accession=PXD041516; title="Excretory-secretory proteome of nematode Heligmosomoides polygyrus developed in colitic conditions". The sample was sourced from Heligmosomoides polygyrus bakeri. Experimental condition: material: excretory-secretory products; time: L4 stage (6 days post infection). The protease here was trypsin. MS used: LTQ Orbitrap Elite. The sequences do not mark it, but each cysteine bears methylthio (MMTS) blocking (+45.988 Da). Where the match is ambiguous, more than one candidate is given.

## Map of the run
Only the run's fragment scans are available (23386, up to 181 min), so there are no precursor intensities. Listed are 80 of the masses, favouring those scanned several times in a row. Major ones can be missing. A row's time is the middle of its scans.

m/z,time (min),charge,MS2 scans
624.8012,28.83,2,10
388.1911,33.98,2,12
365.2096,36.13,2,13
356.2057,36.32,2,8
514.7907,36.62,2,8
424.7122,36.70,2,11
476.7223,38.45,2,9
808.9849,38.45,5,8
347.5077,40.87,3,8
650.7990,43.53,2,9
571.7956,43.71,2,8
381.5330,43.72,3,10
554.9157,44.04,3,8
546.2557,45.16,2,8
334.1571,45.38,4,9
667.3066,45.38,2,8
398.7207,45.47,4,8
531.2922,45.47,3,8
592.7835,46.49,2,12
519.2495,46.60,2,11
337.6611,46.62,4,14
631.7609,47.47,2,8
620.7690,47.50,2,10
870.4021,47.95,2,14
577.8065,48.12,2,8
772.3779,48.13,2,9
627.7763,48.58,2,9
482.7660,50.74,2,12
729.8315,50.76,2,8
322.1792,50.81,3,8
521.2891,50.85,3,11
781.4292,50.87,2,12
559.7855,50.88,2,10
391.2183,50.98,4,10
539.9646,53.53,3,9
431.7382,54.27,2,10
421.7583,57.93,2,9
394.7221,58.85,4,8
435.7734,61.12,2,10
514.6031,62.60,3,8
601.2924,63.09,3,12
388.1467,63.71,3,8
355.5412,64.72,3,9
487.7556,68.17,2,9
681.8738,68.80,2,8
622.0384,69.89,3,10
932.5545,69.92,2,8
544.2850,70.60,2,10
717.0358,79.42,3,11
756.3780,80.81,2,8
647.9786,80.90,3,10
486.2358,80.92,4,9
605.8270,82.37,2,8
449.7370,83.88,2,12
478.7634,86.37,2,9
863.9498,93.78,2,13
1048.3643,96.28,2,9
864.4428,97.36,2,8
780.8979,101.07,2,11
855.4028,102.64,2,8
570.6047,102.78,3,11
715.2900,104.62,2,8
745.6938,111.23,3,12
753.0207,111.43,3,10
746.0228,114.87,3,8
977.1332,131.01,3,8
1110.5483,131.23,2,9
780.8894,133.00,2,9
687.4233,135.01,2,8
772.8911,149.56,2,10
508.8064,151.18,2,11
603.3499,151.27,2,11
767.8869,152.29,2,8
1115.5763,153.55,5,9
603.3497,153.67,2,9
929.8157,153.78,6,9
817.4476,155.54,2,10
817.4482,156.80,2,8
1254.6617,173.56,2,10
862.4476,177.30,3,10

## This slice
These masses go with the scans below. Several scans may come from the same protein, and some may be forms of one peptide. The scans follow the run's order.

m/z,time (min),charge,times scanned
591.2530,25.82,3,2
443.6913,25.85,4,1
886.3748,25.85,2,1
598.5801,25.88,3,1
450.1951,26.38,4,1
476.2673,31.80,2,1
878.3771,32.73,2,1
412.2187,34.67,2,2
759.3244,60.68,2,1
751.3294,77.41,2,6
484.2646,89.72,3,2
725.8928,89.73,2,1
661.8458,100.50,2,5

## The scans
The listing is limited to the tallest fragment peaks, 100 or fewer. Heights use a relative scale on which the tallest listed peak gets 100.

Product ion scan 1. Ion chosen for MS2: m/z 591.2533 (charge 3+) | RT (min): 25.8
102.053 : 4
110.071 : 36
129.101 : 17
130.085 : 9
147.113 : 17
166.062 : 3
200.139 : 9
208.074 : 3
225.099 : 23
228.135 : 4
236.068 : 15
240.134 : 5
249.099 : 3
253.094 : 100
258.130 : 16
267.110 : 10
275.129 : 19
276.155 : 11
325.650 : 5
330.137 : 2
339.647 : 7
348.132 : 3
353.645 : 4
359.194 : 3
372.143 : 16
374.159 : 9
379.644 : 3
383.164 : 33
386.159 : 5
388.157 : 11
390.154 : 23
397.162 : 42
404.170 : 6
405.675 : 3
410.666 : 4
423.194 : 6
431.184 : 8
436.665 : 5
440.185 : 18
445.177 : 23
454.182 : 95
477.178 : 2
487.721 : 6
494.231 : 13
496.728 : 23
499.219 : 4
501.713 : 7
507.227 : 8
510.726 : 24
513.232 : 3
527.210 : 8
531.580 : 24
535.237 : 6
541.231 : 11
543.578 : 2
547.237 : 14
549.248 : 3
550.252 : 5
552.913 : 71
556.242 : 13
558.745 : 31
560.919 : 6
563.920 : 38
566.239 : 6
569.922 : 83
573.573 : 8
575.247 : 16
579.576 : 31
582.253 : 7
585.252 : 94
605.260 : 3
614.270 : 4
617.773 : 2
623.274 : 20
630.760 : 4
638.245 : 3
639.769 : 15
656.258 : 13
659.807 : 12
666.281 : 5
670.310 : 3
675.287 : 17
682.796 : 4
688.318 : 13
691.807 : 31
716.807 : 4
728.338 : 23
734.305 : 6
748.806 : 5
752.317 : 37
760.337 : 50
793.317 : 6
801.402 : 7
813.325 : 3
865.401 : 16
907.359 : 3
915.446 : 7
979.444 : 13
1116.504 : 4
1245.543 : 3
Shortlist:
1. DHHHEHNIEEAM[Oxidation]EK, probability 0.99
Explained peaks: 110.07 (immonium H), 130.09 (y(1)-17), 147.11 (y(1)), 200.14 (internal-NI-28), 225.10 (a(2)), 228.14 (internal-NI), 249.10 (internal-HE-18), 253.09 (b(2)), 267.11 (internal-HE), 275.13 (internal-HH), 276.16 (y(2)), 359.19 (y(3)-64), 372.14 (b(3)-18), 386.16 (internal-HHE-18), 388.16 (b(6)-18^2+), 390.15 (b(3)), 397.16 (b(6)^2+), 404.17 (internal-HHE), 423.19 (y(3)), 445.18 (b(7)-18^2+), 454.18 (b(7)^2+), 494.23 (y(4)), 499.22 (a(4)), 507.23 (y(12)^3+), 510.73 (b(8)^2+), 527.21 (b(4)), 541.23 (internal-HHHE), 552.91 (y(13)^3+), 566.24 (b(9)-18^2+), 569.92 (prec-64^3+), 575.25 (b(9)^2+), 585.25 (prec-18^3+), 605.26 (y(5)-18), 614.27 (y(10)-18^2+), 623.27 (y(5)), 630.76 (b(10)-18^2+), 638.25 (b(5)-18), 639.77 (b(10)^2+), 656.26 (b(5)), 659.81 (y(11)-64^2+), 666.28 (b(11)-18^2+), 675.29 (b(11)^2+), 682.80 (y(11)-18^2+), 688.32 (y(6)-64), 691.81 (y(11)^2+), 728.34 (y(12)-64^2+), 734.31 (y(6)-18), 748.81 (b(12)^2+), 752.32 (y(6)), 760.34 (y(12)^2+), 793.32 (b(6)), 801.40 (y(7)-64), 813.33 (b(13)^2+), 865.40 (y(7)), 907.36 (b(7)), 915.45 (y(8)-64), 979.44 (y(8)), 1116.50 (y(9)), 1245.54 (y(10))

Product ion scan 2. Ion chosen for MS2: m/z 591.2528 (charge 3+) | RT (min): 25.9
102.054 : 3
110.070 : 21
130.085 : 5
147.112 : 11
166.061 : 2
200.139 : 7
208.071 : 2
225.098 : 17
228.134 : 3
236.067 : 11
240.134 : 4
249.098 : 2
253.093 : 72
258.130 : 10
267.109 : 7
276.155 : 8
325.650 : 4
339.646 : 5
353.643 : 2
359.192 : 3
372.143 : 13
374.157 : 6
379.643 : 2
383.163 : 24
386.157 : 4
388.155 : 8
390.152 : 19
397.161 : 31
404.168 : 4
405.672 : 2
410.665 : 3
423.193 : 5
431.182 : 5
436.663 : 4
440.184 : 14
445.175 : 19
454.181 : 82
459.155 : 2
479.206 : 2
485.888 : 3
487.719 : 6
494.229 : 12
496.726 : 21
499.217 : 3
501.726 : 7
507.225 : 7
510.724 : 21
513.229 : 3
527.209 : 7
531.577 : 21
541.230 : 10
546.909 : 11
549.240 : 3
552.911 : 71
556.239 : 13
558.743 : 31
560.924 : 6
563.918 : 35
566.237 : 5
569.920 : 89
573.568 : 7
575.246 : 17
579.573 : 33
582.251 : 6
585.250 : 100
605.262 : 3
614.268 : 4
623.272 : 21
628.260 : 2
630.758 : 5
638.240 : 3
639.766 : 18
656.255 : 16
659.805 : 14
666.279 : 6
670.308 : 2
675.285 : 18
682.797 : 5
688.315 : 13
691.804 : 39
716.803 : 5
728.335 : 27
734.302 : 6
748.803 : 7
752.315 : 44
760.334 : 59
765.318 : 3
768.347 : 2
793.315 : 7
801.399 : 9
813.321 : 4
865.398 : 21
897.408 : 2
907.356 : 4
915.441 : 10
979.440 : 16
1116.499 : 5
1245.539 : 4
The same precursor as scan 1 and at about the same time. Recurring here: scan 1's y(7), y(8), y(9), y(10), y(11)^2+, y(12)^2+, y(12)^3+ and y(13)^3+.
Shortlist:
1. DHHHEHNIEEAM[Oxidation]EK, probability 0.99
Explained peaks: 102.05 (immonium E), 110.07 (immonium H), 130.09 (y(1)-17), 147.11 (y(1)), 200.14 (internal-NI-28), 225.10 (a(2)), 228.13 (internal-NI), 249.10 (internal-HE-18), 253.09 (b(2)), 267.11 (internal-HE), 276.16 (y(2)), 359.19 (y(3)-64), 372.14 (b(3)-18), 386.16 (internal-HHE-18), 388.16 (b(6)-18^2+), 390.15 (b(3)), 397.16 (b(6)^2+), 404.17 (internal-HHE), 423.19 (y(3)), 445.18 (b(7)-18^2+), 454.18 (b(7)^2+), 494.23 (y(4)), 499.22 (a(4)), 507.23 (y(12)^3+), 510.72 (b(8)^2+), 527.21 (b(4)), 541.23 (internal-HHHE), 552.91 (y(13)^3+), 566.24 (b(9)-18^2+), 569.92 (prec-64^3+), 575.25 (b(9)^2+), 585.25 (prec-18^3+), 605.26 (y(5)-18), 614.27 (y(10)-18^2+), 623.27 (y(5)), 628.26 (a(5)), 630.76 (b(10)-18^2+), 638.24 (b(5)-18), 639.77 (b(10)^2+), 656.26 (b(5)), 659.81 (y(11)-64^2+), 666.28 (b(11)-18^2+), 675.29 (b(11)^2+), 682.80 (y(11)-18^2+), 688.32 (y(6)-64), 691.80 (y(11)^2+), 728.34 (y(12)-64^2+), 734.30 (y(6)-18), 748.80 (b(12)^2+), 752.32 (y(6)), 760.33 (y(12)^2+), 765.32 (a(6)), 793.32 (b(6)), 801.40 (y(7)-64), 813.32 (b(13)^2+), 865.40 (y(7)), 907.36 (b(7)), 915.44 (y(8)-64), 979.44 (y(8)), 1116.50 (y(9)), 1245.54 (y(10))

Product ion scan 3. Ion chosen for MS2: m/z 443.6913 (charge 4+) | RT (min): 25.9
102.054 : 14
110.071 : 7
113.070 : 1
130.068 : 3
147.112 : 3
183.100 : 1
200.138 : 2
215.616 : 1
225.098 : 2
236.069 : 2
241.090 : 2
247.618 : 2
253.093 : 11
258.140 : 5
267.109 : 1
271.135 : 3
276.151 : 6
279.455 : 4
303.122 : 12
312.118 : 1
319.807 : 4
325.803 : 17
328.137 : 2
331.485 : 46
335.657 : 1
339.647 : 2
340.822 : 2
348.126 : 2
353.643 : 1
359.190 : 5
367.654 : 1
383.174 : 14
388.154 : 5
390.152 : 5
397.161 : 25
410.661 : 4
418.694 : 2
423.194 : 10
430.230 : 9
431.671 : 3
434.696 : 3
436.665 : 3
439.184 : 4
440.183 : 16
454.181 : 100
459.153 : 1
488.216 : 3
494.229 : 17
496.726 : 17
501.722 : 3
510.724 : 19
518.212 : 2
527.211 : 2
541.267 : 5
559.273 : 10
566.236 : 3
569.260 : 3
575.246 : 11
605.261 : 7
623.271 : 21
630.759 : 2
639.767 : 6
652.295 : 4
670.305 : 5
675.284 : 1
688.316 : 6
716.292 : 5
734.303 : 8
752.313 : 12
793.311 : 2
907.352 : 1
The same neutral mass as scan 2, in a different charge state and at about the same time. Recurring here: scan 2's b(9)^2+, b(10)^2+, b(11)^2+, y(1), y(3), y(4), y(5) and y(6).
Shortlist:
1. DHHHEHNIEEAM[Oxidation]EK, probability 0.99
Explained peaks: 102.05 (immonium E), 110.07 (immonium H), 130.07 (y(2)-17^2+), 147.11 (y(1)), 215.62 (y(4)-64^2+), 225.10 (a(2)), 247.62 (y(4)^2+), 253.09 (b(2)), 267.11 (internal-HE), 303.12 (b(7)^3+), 340.82 (b(8)^3+), 359.19 (y(3)-64), 367.65 (y(6)-18^2+), 388.15 (b(6)-18^2+), 390.15 (b(3)), 397.16 (b(6)^2+), 423.19 (y(3)), 430.23 (y(4)-64), 439.18 (prec-18^4+), 454.18 (b(7)^2+), 494.23 (y(4)), 501.72 (b(8)-18^2+), 510.72 (b(8)^2+), 518.21 (internal-HEHN), 527.21 (b(4)), 559.27 (y(5)-64), 566.24 (b(9)-18^2+), 575.25 (b(9)^2+), 605.26 (y(5)-18), 623.27 (y(5)), 630.76 (b(10)-18^2+), 639.77 (b(10)^2+), 675.28 (b(11)^2+), 688.32 (y(6)-64), 734.30 (y(6)-18), 752.31 (y(6)), 793.31 (b(6)), 907.35 (b(7))

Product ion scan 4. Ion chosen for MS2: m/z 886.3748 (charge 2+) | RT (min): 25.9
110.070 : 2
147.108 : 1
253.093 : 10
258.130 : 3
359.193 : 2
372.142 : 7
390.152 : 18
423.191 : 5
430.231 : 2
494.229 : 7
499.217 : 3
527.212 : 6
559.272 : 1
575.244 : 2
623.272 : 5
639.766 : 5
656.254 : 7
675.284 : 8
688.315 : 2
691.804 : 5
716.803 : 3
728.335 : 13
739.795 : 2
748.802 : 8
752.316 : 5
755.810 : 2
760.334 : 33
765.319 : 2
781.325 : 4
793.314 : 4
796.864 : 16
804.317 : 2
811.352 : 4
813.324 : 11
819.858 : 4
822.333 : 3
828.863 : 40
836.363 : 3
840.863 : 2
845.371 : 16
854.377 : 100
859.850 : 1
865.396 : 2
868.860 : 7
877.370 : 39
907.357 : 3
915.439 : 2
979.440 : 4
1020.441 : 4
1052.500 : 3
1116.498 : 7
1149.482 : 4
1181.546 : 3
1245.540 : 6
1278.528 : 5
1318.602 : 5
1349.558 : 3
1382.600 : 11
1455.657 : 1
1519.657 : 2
The same neutral mass as scan 3, in a different charge state and at about the same time. Recurring here: scan 3's b(7), b(9)^2+, b(10)^2+, b(11)^2+, y(3), y(4), y(5) and y(6).
Shortlist:
1. DHHHEHNIEEAM[Oxidation]EK, probability 0.99
Explained peaks: 110.07 (immonium H), 253.09 (b(2)), 359.19 (y(3)-64), 372.14 (b(3)-18), 390.15 (b(3)), 423.19 (y(3)), 430.23 (y(4)-64), 494.23 (y(4)), 499.22 (a(4)), 527.21 (b(4)), 559.27 (y(5)-64), 575.24 (b(9)^2+), 623.27 (y(5)), 639.77 (b(10)^2+), 656.25 (b(5)), 675.28 (b(11)^2+), 688.32 (y(6)-64), 691.80 (y(11)^2+), 728.34 (y(12)-64^2+), 739.80 (b(12)-18^2+), 748.80 (b(12)^2+), 752.32 (y(6)), 760.33 (y(12)^2+), 765.32 (a(6)), 793.31 (b(6)), 796.86 (y(13)-64^2+), 804.32 (b(13)-18^2+), 813.32 (b(13)^2+), 819.86 (y(13)-18^2+), 828.86 (y(13)^2+), 854.38 (prec-64^2+), 865.40 (y(7)), 877.37 (prec-18^2+), 907.36 (b(7)), 915.44 (y(8)-64), 979.44 (y(8)), 1020.44 (b(8)), 1052.50 (y(9)-64), 1116.50 (y(9)), 1149.48 (b(9)), 1181.55 (y(10)-64), 1245.54 (y(10)), 1278.53 (b(10)), 1318.60 (y(11)-64), 1349.56 (b(11)), 1382.60 (y(11)), 1455.66 (y(12)-64), 1519.66 (y(12))

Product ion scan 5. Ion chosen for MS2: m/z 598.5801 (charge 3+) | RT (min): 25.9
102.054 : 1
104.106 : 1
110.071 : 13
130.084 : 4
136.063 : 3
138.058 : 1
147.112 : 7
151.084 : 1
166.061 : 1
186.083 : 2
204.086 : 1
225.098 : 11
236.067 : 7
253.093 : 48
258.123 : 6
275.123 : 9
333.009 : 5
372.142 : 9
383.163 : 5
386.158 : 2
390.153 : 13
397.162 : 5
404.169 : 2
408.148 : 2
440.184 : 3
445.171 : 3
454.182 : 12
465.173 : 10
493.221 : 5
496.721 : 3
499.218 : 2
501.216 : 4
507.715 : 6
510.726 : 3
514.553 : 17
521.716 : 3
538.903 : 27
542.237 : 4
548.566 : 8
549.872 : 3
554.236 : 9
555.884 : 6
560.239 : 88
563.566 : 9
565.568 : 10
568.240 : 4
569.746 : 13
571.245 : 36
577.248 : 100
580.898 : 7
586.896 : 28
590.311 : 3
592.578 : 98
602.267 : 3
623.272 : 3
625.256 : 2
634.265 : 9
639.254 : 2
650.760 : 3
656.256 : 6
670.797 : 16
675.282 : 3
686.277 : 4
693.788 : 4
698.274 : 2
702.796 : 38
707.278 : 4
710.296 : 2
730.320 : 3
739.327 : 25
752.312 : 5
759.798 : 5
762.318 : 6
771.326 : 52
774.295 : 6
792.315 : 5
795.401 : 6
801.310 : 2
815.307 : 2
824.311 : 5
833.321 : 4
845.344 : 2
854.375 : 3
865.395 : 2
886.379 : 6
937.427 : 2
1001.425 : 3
Compared with scan 1, the neutral mass is about 21.98 Da heavier. The peaks in common include that scan's b(2), b(3), b(5), b(6)^2+, b(7)^2+, b(8)^2+, y(1) and y(5). Shifted by that mass, divided by the ion's charge: scan 1's b(10)^2+ to 650.76, b(11)^2+ to 686.28, b(12)^2+ to 759.80, b(13)^2+ to 824.31, y(6) to 774.30.
Shortlist:
1. DHHHEHNIEEAM[Oxidation]EK with a sodium ion in place of a proton (+21.982 Da); the site is not settled, probability 0.90
Explained peaks: 102.05 (immonium E), 110.07 (immonium H), 130.08 (y(1)-17), 147.11 (y(1)), 225.10 (a(2)), 253.09 (b(2)), 275.12 (internal-HH), 372.14 (b(3)-18), 386.16 (internal-HHE-18), 390.15 (b(3)), 397.16 (b(6)^2+), 404.17 (internal-HHE), 454.18 (b(7)^2+), 501.22 (y(8)^2+), 510.73 (b(8)^2+), 514.55 (y(12)^3+), 560.24 (y(13)^3+), 569.75 (y(9)^2+), 577.25 (prec-64^3+), 592.58 (prec-18^3+), 602.27 (y(10)-64^2+), 623.27 (y(5)), 625.26 (y(10)-18^2+), 634.27 (y(10)^2+), 650.76 (b(10)^2+), 656.26 (b(5)), 670.80 (y(11)-64^2+), 686.28 (b(11)^2+), 693.79 (y(11)-18^2+), 702.80 (y(11)^2+), 710.30 (y(6)-64), 739.33 (y(12)-64^2+), 759.80 (b(12)^2+), 762.32 (y(12)-18^2+), 771.33 (y(12)^2+), 774.30 (y(6)), 815.31 (b(13)-18^2+), 824.31 (b(13)^2+), 937.43 (y(8)-64), 1001.43 (y(8))

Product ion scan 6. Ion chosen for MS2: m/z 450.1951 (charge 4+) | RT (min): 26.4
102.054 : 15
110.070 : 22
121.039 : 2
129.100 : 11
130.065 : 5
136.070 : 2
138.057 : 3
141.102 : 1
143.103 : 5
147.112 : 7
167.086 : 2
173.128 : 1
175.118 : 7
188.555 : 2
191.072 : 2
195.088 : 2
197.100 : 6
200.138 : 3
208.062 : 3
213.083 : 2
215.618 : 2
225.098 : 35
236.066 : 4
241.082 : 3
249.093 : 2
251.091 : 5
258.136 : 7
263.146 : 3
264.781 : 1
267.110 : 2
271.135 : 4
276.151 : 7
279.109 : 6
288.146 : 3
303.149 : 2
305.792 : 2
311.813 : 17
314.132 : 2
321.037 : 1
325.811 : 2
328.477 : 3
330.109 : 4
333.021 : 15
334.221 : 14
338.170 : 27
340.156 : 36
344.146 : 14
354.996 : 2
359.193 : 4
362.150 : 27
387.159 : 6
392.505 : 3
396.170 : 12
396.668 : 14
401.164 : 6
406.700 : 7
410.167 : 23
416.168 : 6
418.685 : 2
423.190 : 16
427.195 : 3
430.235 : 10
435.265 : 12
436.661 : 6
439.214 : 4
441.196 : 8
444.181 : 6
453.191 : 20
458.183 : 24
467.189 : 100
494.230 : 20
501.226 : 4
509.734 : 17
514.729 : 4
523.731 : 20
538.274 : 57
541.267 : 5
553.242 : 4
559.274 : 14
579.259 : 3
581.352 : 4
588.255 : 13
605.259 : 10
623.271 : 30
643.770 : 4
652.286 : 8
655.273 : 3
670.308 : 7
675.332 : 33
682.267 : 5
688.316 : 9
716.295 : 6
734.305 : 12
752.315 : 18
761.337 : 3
Relative to scan 1, the neutral mass is about 26.01 Da heavier. The peaks in common include scan 1's y(1), y(2), y(3), y(4), y(5) and y(6). Shifted by that mass, divided by the ion's charge: that scan's b(2) to 279.11, b(3) to 416.17, b(5) to 682.27, b(6)^2+ to 410.17, b(7)^2+ to 467.19.
Shortlist:
1. [Delta:H(2)C(2)]-DHHHEHNIEEAM[Oxidation]EK, probability 0.85
Explained peaks: 102.05 (immonium E), 110.07 (immonium H), 147.11 (y(1)), 276.15 (y(2)), 279.11 (b(2)), 359.19 (y(3)-64), 392.51 (b(9)^3+), 401.16 (b(6)-18^2+), 410.17 (b(6)^2+), 416.17 (b(3)), 423.19 (y(3)), 458.18 (b(7)-18^2+), 467.19 (b(7)^2+), 494.23 (y(4)), 514.73 (b(8)-18^2+), 523.73 (b(8)^2+), 559.27 (y(5)-64), 588.26 (b(9)^2+), 605.26 (y(5)-18), 623.27 (y(5)), 643.77 (b(10)-18^2+), 682.27 (b(5)), 688.32 (y(6)-64), 734.31 (y(6)-18), 752.32 (y(6))

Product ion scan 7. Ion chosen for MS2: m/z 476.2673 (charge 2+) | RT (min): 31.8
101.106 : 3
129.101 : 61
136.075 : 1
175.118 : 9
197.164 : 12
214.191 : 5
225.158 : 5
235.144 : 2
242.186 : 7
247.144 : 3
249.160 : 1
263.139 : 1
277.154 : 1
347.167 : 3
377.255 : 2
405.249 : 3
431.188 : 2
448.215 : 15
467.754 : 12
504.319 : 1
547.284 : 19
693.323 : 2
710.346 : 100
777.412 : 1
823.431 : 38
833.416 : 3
Shortlist:
1. KIYVTGDR, probability 0.99
Explained peaks: 101.11 (a(1)), 136.08 (immonium Y), 175.12 (y(1)), 214.19 (a(2)), 225.16 (b(2)-17), 235.14 (internal-YV-28), 242.19 (b(2)), 249.16 (internal-IY-28), 263.14 (internal-YV), 277.15 (internal-IY), 347.17 (y(3)), 377.26 (a(3)), 405.25 (b(3)), 431.19 (y(4)-17), 448.22 (y(4)), 467.75 (prec-17^2+), 504.32 (b(4)), 547.28 (y(5)), 693.32 (y(6)-17), 710.35 (y(6)), 777.41 (b(7)), 823.43 (y(7))

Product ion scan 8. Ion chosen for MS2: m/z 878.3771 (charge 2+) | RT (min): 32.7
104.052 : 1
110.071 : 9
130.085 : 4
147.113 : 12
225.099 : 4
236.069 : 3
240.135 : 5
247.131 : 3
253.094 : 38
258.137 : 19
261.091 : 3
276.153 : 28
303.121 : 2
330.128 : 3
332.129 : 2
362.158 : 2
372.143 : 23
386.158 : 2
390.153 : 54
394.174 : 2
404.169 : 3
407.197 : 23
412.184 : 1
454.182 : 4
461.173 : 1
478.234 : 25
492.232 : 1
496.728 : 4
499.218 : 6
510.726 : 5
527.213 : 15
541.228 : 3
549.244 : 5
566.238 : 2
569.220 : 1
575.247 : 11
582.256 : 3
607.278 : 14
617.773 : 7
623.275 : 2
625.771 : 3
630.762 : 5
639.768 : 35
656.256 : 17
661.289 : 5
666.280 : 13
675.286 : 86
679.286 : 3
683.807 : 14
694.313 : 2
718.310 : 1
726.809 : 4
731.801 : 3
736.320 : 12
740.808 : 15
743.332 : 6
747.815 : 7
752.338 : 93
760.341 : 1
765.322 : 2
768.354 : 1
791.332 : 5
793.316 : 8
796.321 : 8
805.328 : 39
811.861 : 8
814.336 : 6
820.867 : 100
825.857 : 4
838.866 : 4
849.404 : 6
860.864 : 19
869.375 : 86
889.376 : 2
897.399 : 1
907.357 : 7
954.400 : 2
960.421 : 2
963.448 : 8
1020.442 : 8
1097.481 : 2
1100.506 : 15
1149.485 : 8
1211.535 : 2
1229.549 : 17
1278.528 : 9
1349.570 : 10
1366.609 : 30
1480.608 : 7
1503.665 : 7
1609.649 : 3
Relative to scan 4, the neutral mass is about 16.00 Da lighter. Shared peaks include scan 4's b(7), b(8), b(9), b(9)^2+, b(10), b(10)^2+, b(11) and b(11)^2+. Moved by the same mass, divided by the ion's charge: that scan's b(12)^2+ to 740.81, b(13)^2+ to 805.33, y(3) to 407.20, y(4) to 478.23, y(5) to 607.28.
Shortlist:
1. DHHHEHNIEEAMEK, probability 0.99
Explained peaks: 104.05 (immonium M), 110.07 (immonium H), 130.09 (y(1)-17), 147.11 (y(1)), 225.10 (a(2)), 253.09 (b(2)), 261.09 (internal-ME), 276.15 (y(2)), 330.13 (internal-EEA), 332.13 (internal-EAM), 362.16 (a(3)), 372.14 (b(3)-18), 386.16 (internal-HHE-18), 390.15 (b(3)), 404.17 (internal-HHE), 407.20 (y(3)), 412.18 (internal-HHH), 454.18 (b(7)^2+), 461.17 (internal-EEAM), 478.23 (y(4)), 499.22 (a(4)), 510.73 (b(8)^2+), 527.21 (b(4)), 541.23 (internal-HHHE), 566.24 (b(9)-18^2+), 575.25 (b(9)^2+), 607.28 (y(5)), 630.76 (b(10)-18^2+), 639.77 (b(10)^2+), 656.26 (b(5)), 666.28 (b(11)-18^2+), 675.29 (b(11)^2+), 683.81 (y(11)^2+), 718.31 (y(6)-18), 731.80 (b(12)-18^2+), 736.32 (y(6)), 740.81 (b(12)^2+), 743.33 (y(12)-18^2+), 752.34 (y(12)^2+), 765.32 (a(6)), 793.32 (b(6)), 796.32 (b(13)-18^2+), 805.33 (b(13)^2+), 811.86 (y(13)-18^2+), 820.87 (y(13)^2+), 849.40 (y(7)), 869.38 (prec-18^2+), 907.36 (b(7)), 963.45 (y(8)), 1020.44 (b(8)), 1100.51 (y(9)), 1149.49 (b(9)), 1211.54 (y(10)-18), 1229.55 (y(10)), 1278.53 (b(10)), 1349.57 (b(11)), 1366.61 (y(11)), 1480.61 (b(12)), 1503.67 (y(12)), 1609.65 (b(13))

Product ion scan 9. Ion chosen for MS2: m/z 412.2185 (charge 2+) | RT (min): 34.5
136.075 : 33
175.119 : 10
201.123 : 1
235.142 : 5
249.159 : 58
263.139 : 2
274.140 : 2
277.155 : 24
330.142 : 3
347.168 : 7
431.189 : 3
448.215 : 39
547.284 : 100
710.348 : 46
Compared with scan 7, this peptide measures about 128.10 Da lighter. Shared peaks include scan 7's y(1), y(3), y(4), y(5) and y(6). Shifted by that mass: scan 7's b(3) to 277.16 (b(2) here).
Shortlist:
1. IYVTGDR, probability 0.99
Explained peaks: 136.08 (immonium Y), 175.12 (y(1)), 201.12 (internal-VT), 249.16 (a(2)), 263.14 (internal-YV), 277.16 (b(2)), 330.14 (y(3)-17), 347.17 (y(3)), 431.19 (y(4)-17), 448.22 (y(4)), 547.28 (y(5)), 710.35 (y(6))

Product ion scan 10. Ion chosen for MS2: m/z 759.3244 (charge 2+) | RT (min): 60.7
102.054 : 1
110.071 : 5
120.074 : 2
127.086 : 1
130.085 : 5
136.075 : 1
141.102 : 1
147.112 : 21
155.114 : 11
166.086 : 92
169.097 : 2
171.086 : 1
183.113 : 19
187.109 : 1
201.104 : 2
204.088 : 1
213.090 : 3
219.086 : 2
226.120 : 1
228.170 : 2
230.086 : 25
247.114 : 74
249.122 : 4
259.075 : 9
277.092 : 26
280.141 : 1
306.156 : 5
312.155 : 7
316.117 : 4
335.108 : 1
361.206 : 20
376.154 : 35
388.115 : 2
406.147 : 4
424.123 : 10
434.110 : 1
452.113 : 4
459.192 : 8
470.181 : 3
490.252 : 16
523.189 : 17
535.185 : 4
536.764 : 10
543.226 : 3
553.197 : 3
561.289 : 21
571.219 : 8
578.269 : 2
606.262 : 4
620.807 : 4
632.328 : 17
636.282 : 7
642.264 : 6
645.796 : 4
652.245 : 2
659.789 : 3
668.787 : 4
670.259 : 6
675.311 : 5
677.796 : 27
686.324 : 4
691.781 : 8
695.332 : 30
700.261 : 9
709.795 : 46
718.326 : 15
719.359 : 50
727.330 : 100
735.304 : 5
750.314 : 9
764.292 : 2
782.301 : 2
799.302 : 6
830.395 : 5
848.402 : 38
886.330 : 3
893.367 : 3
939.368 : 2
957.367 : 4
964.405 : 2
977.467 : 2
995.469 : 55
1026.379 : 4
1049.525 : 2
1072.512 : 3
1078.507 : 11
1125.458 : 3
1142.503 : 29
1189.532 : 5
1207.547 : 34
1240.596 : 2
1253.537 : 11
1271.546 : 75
Shortlist:
1. VM[Oxidation]EM[Oxidation]FESAAEDVK, probability 0.90
Explained peaks: 102.05 (immonium E), 130.09 (y(1)-17), 147.11 (y(1)), 183.11 (b(2)-64), 228.17 (y(2)-18), 247.11 (b(2)), 312.16 (b(3)-64), 316.12 (internal-AED), 361.21 (y(3)), 376.15 (b(3)), 424.12 (internal-M[Oxidation]EM[Oxidation]), 459.19 (b(4)-64), 490.25 (y(4)), 523.19 (b(4)), 553.20 (internal-EM[Oxidation]FE), 561.29 (y(5)), 606.26 (b(5)-64), 632.33 (y(6)), 636.28 (y(11)^2+), 642.26 (a(5)), 652.25 (b(5)-18), 670.26 (b(5)), 677.80 (y(12)-64^2+), 709.80 (y(12)^2+), 719.36 (y(7)), 727.33 (prec-64^2+), 735.30 (b(6)-64), 799.30 (b(6)), 830.40 (y(8)-18), 848.40 (y(8)), 886.33 (b(7)), 893.37 (b(8)-64), 939.37 (b(8)-18), 957.37 (b(8)), 964.41 (b(9)-64), 977.47 (y(9)-18), 995.47 (y(9)), 1078.51 (y(10)-64), 1142.50 (y(10)), 1207.55 (y(11)-64), 1253.54 (y(11)-18), 1271.55 (y(11))

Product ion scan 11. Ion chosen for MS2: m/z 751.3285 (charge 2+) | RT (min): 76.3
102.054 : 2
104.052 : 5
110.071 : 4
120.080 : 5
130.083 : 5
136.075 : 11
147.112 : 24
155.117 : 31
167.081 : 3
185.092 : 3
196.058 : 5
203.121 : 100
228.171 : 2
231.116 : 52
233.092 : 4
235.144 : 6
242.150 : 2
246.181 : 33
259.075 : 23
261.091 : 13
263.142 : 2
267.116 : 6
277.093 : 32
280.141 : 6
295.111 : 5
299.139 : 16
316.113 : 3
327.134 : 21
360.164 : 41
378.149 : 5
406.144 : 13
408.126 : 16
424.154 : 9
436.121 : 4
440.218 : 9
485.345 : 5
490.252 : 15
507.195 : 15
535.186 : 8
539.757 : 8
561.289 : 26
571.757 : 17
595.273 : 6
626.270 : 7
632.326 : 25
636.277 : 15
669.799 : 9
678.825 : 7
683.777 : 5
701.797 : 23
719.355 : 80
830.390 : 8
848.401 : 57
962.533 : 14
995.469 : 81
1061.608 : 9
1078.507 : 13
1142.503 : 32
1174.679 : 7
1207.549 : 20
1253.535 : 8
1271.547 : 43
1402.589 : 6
Relative to scan 10, the neutral mass is about 15.99 Da lighter. Shared peaks include that scan's y(5), y(6), y(7), y(8), y(9), y(10), y(11) and y(11)^2+. Shifted by that mass, divided by the ion's charge: that scan's b(2) to 231.12, b(3) to 360.16, b(4) to 507.20, y(12)^2+ to 701.80.
Shortlist:
1. VMEM[Oxidation]FESAAEDVK, probability 0.99
Explained peaks: 102.05 (immonium E), 104.05 (immonium M), 120.08 (immonium F), 147.11 (y(1)), 203.12 (a(2)), 228.17 (y(2)-18), 231.12 (b(2)), 246.18 (y(2)), 261.09 (internal-ME), 267.12 (internal-M[Oxidation]F-28), 295.11 (internal-M[Oxidation]F), 316.11 (internal-AED), 360.16 (b(3)), 406.14 (internal-EM[Oxidation]F-18), 408.13 (internal-MEM[Oxidation]), 424.15 (internal-EM[Oxidation]F), 490.25 (y(4)), 507.20 (b(4)), 539.76 (y(10)-64^2+), 561.29 (y(5)), 571.76 (y(10)^2+), 632.33 (y(6)), 636.28 (y(11)^2+), 669.80 (y(12)-64^2+), 701.80 (y(12)^2+), 719.36 (y(7)), 830.39 (y(8)-18), 848.40 (y(8)), 995.47 (y(9)), 1078.51 (y(10)-64), 1142.50 (y(10)), 1207.55 (y(11)-64), 1253.54 (y(11)-18), 1271.55 (y(11)), 1402.59 (y(12))
Looks chimeric with: YYLVYNEAPIKK, 2+, precursor 750.91. Ions: 327.13 (b(2)), 440.22 (b(3)), 485.35 (y(4)), 962.53 (y(8)), 1174.68 (y(10))

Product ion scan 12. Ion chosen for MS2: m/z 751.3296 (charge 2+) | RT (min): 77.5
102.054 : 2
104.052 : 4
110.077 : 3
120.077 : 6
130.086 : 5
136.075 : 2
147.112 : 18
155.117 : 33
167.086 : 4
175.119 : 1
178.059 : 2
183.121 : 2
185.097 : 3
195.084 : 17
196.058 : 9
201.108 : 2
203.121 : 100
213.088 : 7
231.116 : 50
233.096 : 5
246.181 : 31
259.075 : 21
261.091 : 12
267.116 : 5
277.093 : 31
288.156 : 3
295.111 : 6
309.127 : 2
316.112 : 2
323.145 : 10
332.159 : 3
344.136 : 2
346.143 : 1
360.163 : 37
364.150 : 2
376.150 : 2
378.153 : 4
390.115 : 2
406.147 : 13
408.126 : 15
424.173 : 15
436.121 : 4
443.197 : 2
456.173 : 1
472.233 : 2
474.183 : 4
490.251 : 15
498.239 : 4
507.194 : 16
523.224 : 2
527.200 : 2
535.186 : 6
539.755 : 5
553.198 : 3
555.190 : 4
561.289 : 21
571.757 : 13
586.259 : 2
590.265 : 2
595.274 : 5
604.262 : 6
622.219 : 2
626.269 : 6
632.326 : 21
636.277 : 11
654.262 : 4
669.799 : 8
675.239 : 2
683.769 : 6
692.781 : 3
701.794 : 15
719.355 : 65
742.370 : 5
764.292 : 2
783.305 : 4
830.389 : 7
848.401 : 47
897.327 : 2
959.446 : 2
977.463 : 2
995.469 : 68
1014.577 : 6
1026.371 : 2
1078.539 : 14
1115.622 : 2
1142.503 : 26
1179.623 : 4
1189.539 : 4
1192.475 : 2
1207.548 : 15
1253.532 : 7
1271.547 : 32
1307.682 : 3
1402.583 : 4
Same precursor as scan 11. The peaks in common include scan 11's y(8), y(9), y(10), y(10)^2+, y(11), y(11)^2+, y(12) and y(12)^2+.
Shortlist:
1. VMEM[Oxidation]FESAAEDVK, probability 0.99
Explained peaks: 102.05 (immonium E), 104.05 (immonium M), 130.09 (y(1)-17), 147.11 (y(1)), 203.12 (a(2)), 231.12 (b(2)), 233.10 (internal-ME-28), 246.18 (y(2)), 261.09 (internal-ME), 267.12 (internal-M[Oxidation]F-28), 295.11 (internal-M[Oxidation]F), 316.11 (internal-AED), 360.16 (b(3)), 364.15 (internal-FES), 390.12 (internal-MEM[Oxidation]-18), 408.13 (internal-MEM[Oxidation]), 443.20 (b(4)-64), 490.25 (y(4)), 498.24 (y(9)^2+), 507.19 (b(4)), 539.76 (y(10)-64^2+), 553.20 (internal-EM[Oxidation]FE), 555.19 (internal-MEM[Oxidation]F), 561.29 (y(5)), 571.76 (y(10)^2+), 590.27 (b(5)-64), 626.27 (a(5)), 632.33 (y(6)), 636.28 (y(11)^2+), 654.26 (b(5)), 669.80 (y(12)-64^2+), 701.79 (y(12)^2+), 719.36 (y(7)), 783.31 (b(6)), 830.39 (y(8)-18), 848.40 (y(8)), 977.46 (y(9)-18), 995.47 (y(9)), 1142.50 (y(10)), 1192.48 (b(11)-64), 1207.55 (y(11)-64), 1253.53 (y(11)-18), 1271.55 (y(11)), 1402.58 (y(12))

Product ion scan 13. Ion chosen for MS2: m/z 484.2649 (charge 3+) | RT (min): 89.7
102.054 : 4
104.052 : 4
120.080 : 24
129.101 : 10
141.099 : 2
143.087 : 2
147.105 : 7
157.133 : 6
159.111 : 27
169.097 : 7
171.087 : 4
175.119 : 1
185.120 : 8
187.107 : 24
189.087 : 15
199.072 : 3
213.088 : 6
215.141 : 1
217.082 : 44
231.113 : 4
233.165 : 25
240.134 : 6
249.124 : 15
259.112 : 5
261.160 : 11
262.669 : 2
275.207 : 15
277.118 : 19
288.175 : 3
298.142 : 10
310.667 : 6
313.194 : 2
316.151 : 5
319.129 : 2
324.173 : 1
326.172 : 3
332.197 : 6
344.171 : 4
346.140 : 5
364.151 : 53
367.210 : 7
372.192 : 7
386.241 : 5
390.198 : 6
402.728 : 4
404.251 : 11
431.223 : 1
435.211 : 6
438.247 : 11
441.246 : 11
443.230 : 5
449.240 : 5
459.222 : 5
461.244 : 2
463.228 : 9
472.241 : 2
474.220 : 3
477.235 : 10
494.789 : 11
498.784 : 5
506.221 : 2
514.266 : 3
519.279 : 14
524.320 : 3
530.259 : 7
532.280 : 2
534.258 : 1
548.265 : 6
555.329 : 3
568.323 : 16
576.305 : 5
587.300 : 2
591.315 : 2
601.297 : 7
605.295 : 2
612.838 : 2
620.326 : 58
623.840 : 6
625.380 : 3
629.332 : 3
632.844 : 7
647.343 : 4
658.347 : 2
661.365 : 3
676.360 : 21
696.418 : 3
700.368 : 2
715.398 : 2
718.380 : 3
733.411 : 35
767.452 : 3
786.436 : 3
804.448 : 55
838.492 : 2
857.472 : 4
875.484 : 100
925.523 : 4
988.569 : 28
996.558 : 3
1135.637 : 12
Shortlist:
1. VSEFIAAITDEKK, probability 0.99
Explained peaks: 102.05 (immonium E), 120.08 (immonium F), 129.10 (y(1)-18), 159.11 (a(2)), 169.10 (b(2)-18), 187.11 (b(2)), 189.09 (internal-SE-28), 199.07 (internal-SE-18), 215.14 (internal-IT), 217.08 (internal-SE), 233.17 (internal-FI-28), 249.12 (internal-EF-28), 261.16 (internal-FI), 275.21 (y(2)), 277.12 (internal-EF), 298.14 (b(3)-18), 310.67 (y(5)^2+), 316.15 (b(3)), 332.20 (internal-FIA), 346.14 (internal-SEF-18), 364.15 (internal-SEF), 367.21 (y(6)^2+), 386.24 (y(3)-18), 402.73 (y(7)^2+), 404.25 (y(3)), 438.25 (y(8)^2+), 474.22 (internal-TDEK), 477.24 (internal-SEFI), 494.79 (y(9)^2+), 519.28 (y(4)), 568.32 (y(10)^2+), 576.31 (b(5)), 620.33 (y(5)), 623.84 (y(11)-18^2+), 629.33 (b(6)-18), 632.84 (y(11)^2+), 647.34 (b(6)), 676.36 (y(12)^2+), 700.37 (b(7)-18), 715.40 (y(6)-18), 718.38 (b(7)), 733.41 (y(6)), 786.44 (y(7)-18), 804.45 (y(7)), 857.47 (y(8)-18), 875.48 (y(8)), 988.57 (y(9)), 1135.64 (y(10))

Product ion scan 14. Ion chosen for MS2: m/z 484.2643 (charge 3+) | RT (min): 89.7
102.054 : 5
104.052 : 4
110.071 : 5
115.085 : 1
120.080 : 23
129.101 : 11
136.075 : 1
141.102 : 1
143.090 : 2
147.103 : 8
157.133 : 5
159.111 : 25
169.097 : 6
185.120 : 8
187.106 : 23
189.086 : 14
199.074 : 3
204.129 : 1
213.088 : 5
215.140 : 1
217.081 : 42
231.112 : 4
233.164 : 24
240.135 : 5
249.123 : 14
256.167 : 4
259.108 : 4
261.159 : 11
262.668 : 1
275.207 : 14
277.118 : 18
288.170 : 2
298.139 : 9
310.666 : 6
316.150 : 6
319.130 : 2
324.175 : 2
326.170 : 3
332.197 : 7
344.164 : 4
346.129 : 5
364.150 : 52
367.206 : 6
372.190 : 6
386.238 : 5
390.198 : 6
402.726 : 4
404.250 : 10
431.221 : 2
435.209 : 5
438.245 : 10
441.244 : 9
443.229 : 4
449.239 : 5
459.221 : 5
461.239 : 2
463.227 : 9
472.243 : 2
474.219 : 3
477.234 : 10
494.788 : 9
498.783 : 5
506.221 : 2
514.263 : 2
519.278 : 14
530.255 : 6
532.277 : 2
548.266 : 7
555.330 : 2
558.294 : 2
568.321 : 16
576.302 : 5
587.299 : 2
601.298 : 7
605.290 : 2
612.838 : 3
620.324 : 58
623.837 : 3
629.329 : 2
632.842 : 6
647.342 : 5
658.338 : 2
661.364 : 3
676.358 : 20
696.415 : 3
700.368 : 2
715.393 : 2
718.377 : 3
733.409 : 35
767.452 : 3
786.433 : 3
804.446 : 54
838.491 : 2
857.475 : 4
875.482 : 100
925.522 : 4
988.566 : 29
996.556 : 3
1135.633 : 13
The same precursor as scan 13 and at about the same time. The peaks in common include that scan's y(8), y(8)^2+, y(9), y(9)^2+, y(10), y(10)^2+, y(11)^2+ and y(12)^2+.
Shortlist:
1. VSEFIAAITDEKK, probability 0.99
Explained peaks: 102.05 (immonium E), 120.08 (immonium F), 129.10 (y(1)-18), 159.11 (a(2)), 169.10 (b(2)-18), 187.11 (b(2)), 189.09 (internal-SE-28), 215.14 (internal-IT), 217.08 (internal-SE), 233.16 (internal-FI-28), 249.12 (internal-EF-28), 256.17 (internal-IAA), 259.11 (internal-EF-18), 261.16 (internal-FI), 275.21 (y(2)), 277.12 (internal-EF), 298.14 (b(3)-18), 310.67 (y(5)^2+), 316.15 (b(3)), 332.20 (internal-FIA), 364.15 (internal-SEF), 367.21 (y(6)^2+), 386.24 (y(3)-18), 402.73 (y(7)^2+), 404.25 (y(3)), 438.25 (y(8)^2+), 461.24 (internal-EFIA), 474.22 (internal-TDEK), 477.23 (internal-SEFI), 494.79 (y(9)^2+), 519.28 (y(4)), 558.29 (b(5)-18), 568.32 (y(10)^2+), 576.30 (b(5)), 620.32 (y(5)), 623.84 (y(11)-18^2+), 629.33 (b(6)-18), 632.84 (y(11)^2+), 647.34 (b(6)), 676.36 (y(12)^2+), 700.37 (b(7)-18), 715.39 (y(6)-18), 718.38 (b(7)), 733.41 (y(6)), 786.43 (y(7)-18), 804.45 (y(7)), 857.48 (y(8)-18), 875.48 (y(8)), 988.57 (y(9)), 1135.63 (y(10))

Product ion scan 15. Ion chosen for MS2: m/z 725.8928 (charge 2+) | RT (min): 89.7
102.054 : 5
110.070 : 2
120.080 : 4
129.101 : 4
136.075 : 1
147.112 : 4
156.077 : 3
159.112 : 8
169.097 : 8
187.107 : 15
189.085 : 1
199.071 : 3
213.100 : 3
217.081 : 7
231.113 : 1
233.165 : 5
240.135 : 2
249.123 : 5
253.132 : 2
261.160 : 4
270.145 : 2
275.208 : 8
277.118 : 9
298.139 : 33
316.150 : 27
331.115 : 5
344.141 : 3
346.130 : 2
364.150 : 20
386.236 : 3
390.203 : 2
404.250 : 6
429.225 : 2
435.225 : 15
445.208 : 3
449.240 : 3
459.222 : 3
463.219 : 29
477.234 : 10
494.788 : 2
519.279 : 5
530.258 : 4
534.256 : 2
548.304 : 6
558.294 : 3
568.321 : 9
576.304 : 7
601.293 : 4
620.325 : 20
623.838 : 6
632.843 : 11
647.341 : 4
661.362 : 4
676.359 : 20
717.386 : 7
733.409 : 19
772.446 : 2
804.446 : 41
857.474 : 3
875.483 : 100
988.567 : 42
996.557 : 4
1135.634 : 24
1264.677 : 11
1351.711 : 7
The same neutral mass as scan 14, in a different charge state and at about the same time. The peaks in common include scan 14's y(7), y(8), y(9), y(9)^2+, y(10), y(10)^2+, y(11)^2+ and y(12)^2+.
Shortlist:
1. VSEFIAAITDEKK, probability 0.99
Explained peaks: 102.05 (immonium E), 120.08 (immonium F), 129.10 (y(1)-18), 147.11 (y(1)), 159.11 (a(2)), 169.10 (b(2)-18), 187.11 (b(2)), 199.07 (internal-SE-18), 217.08 (internal-SE), 233.17 (internal-FI-28), 249.12 (internal-EF-28), 261.16 (internal-FI), 275.21 (y(2)), 277.12 (internal-EF), 298.14 (b(3)-18), 316.15 (b(3)), 364.15 (internal-SEF), 386.24 (y(3)-18), 390.20 (internal-EFI), 404.25 (y(3)), 435.23 (a(4)), 445.21 (b(4)-18), 463.22 (b(4)), 477.23 (internal-SEFI), 494.79 (y(9)^2+), 519.28 (y(4)), 548.30 (a(5)), 558.29 (b(5)-18), 568.32 (y(10)^2+), 576.30 (b(5)), 620.33 (y(5)), 623.84 (y(11)-18^2+), 632.84 (y(11)^2+), 647.34 (b(6)), 676.36 (y(12)^2+), 717.39 (prec-17^2+), 733.41 (y(6)), 804.45 (y(7)), 857.47 (y(8)-18), 875.48 (y(8)), 988.57 (y(9)), 1135.63 (y(10)), 1264.68 (y(11)), 1351.71 (y(12))

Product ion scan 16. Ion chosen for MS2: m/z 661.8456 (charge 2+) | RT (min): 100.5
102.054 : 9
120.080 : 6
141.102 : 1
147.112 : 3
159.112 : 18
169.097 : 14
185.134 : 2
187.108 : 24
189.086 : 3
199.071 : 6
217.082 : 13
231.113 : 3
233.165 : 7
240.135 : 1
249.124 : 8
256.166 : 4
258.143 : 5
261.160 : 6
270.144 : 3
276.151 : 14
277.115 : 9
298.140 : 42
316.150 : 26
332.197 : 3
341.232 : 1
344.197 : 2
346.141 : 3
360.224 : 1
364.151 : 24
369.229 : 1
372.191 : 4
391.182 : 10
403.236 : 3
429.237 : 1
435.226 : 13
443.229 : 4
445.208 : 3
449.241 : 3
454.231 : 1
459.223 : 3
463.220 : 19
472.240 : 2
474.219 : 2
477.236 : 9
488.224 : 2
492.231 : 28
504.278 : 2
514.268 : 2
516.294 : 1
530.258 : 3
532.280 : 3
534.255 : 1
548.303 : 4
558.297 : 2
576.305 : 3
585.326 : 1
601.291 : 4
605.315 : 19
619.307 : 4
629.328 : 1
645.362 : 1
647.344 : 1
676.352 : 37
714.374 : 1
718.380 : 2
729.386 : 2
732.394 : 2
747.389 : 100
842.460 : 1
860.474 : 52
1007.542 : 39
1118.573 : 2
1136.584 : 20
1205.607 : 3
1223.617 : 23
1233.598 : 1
Compared with scan 15, the neutral mass is about 128.09 Da lighter. The peaks in common include scan 15's b(2), b(3), b(4), b(5), b(6) and y(1). Moved by the same mass: scan 15's y(4) to 391.18 (y(3) here), y(5) to 492.23 (y(4) here), y(6) to 605.32 (y(5) here), y(7) to 676.35 (y(6) here), y(8) to 747.39 (y(7) here).
Shortlist:
1. VSEFIAAITDEK, probability 0.99
Explained peaks: 102.05 (immonium E), 120.08 (immonium F), 147.11 (y(1)), 159.11 (a(2)), 169.10 (b(2)-18), 187.11 (b(2)), 189.09 (internal-SE-28), 199.07 (internal-SE-18), 217.08 (internal-SE), 233.17 (internal-FI-28), 256.17 (internal-IAA), 258.14 (y(2)-18), 261.16 (internal-FI), 298.14 (b(3)-18), 316.15 (b(3)), 332.20 (internal-FIA), 346.14 (internal-SEF-18), 364.15 (internal-SEF), 391.18 (y(3)), 403.24 (internal-FIAA), 435.23 (a(4)), 445.21 (b(4)-18), 463.22 (b(4)), 474.22 (y(4)-18), 477.24 (internal-SEFI), 492.23 (y(4)), 504.28 (y(9)^2+), 558.30 (b(5)-18), 576.31 (b(5)), 605.32 (y(5)), 629.33 (b(6)-18), 647.34 (b(6)), 676.35 (y(6)), 718.38 (b(7)), 747.39 (y(7)), 842.46 (y(8)-18), 860.47 (y(8)), 1007.54 (y(9)), 1118.57 (y(10)-18), 1136.58 (y(10)), 1205.61 (y(11)-18), 1223.62 (y(11))

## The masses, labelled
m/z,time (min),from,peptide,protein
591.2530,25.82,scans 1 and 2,DHHHEHNIEEAM[Oxidation]EK,F-BAR domain-containing protein (A0A3P7ZEG5)
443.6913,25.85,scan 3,DHHHEHNIEEAM[Oxidation]EK,F-BAR domain-containing protein (A0A3P7ZEG5)
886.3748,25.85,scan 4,DHHHEHNIEEAM[Oxidation]EK,F-BAR domain-containing protein (A0A3P7ZEG5)
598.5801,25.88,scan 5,DHHHEHNIEEAM[Oxidation]EK with a sodium ion in place of a proton (+21.982 Da); the site is not settled,F-BAR domain-containing protein (A0A3P7ZEG5)
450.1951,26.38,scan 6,[Delta:H(2)C(2)]-DHHHEHNIEEAM[Oxidation]EK,F-BAR domain-containing protein (A0A3P7ZEG5)
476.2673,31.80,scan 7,KIYVTGDR,F-BAR domain-containing protein (A0A3P7ZEG5)
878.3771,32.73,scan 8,DHHHEHNIEEAMEK,F-BAR domain-containing protein (A0A3P7ZEG5)
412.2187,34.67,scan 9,IYVTGDR,F-BAR domain-containing protein (A0A3P7ZEG5)
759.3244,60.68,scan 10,VM[Oxidation]EM[Oxidation]FESAAEDVK,F-BAR domain-containing protein (A0A3P7ZEG5)
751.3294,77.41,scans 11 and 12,VMEM[Oxidation]FESAAEDVK,F-BAR domain-containing protein (A0A3P7ZEG5)
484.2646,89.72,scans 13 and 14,VSEFIAAITDEKK,F-BAR domain-containing protein (A0A3P7ZEG5)
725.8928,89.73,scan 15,VSEFIAAITDEKK,F-BAR domain-containing protein (A0A3P7ZEG5)
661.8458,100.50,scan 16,VSEFIAAITDEK,F-BAR domain-containing protein (A0A3P7ZEG5)

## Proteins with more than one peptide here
- Scans 1, 2, 3, 4, 5, 6, 7, 8, 9, 10, 11, 12, 13, 14, 15 and 16: 6 peptides of F-BAR domain-containing protein (HPBE_LOCUS9834, A0A3P7ZEG5). These scans cover residues 1383-1395, 1439-1451, 1475-1488 and 1503-1510 of its 1629 residues.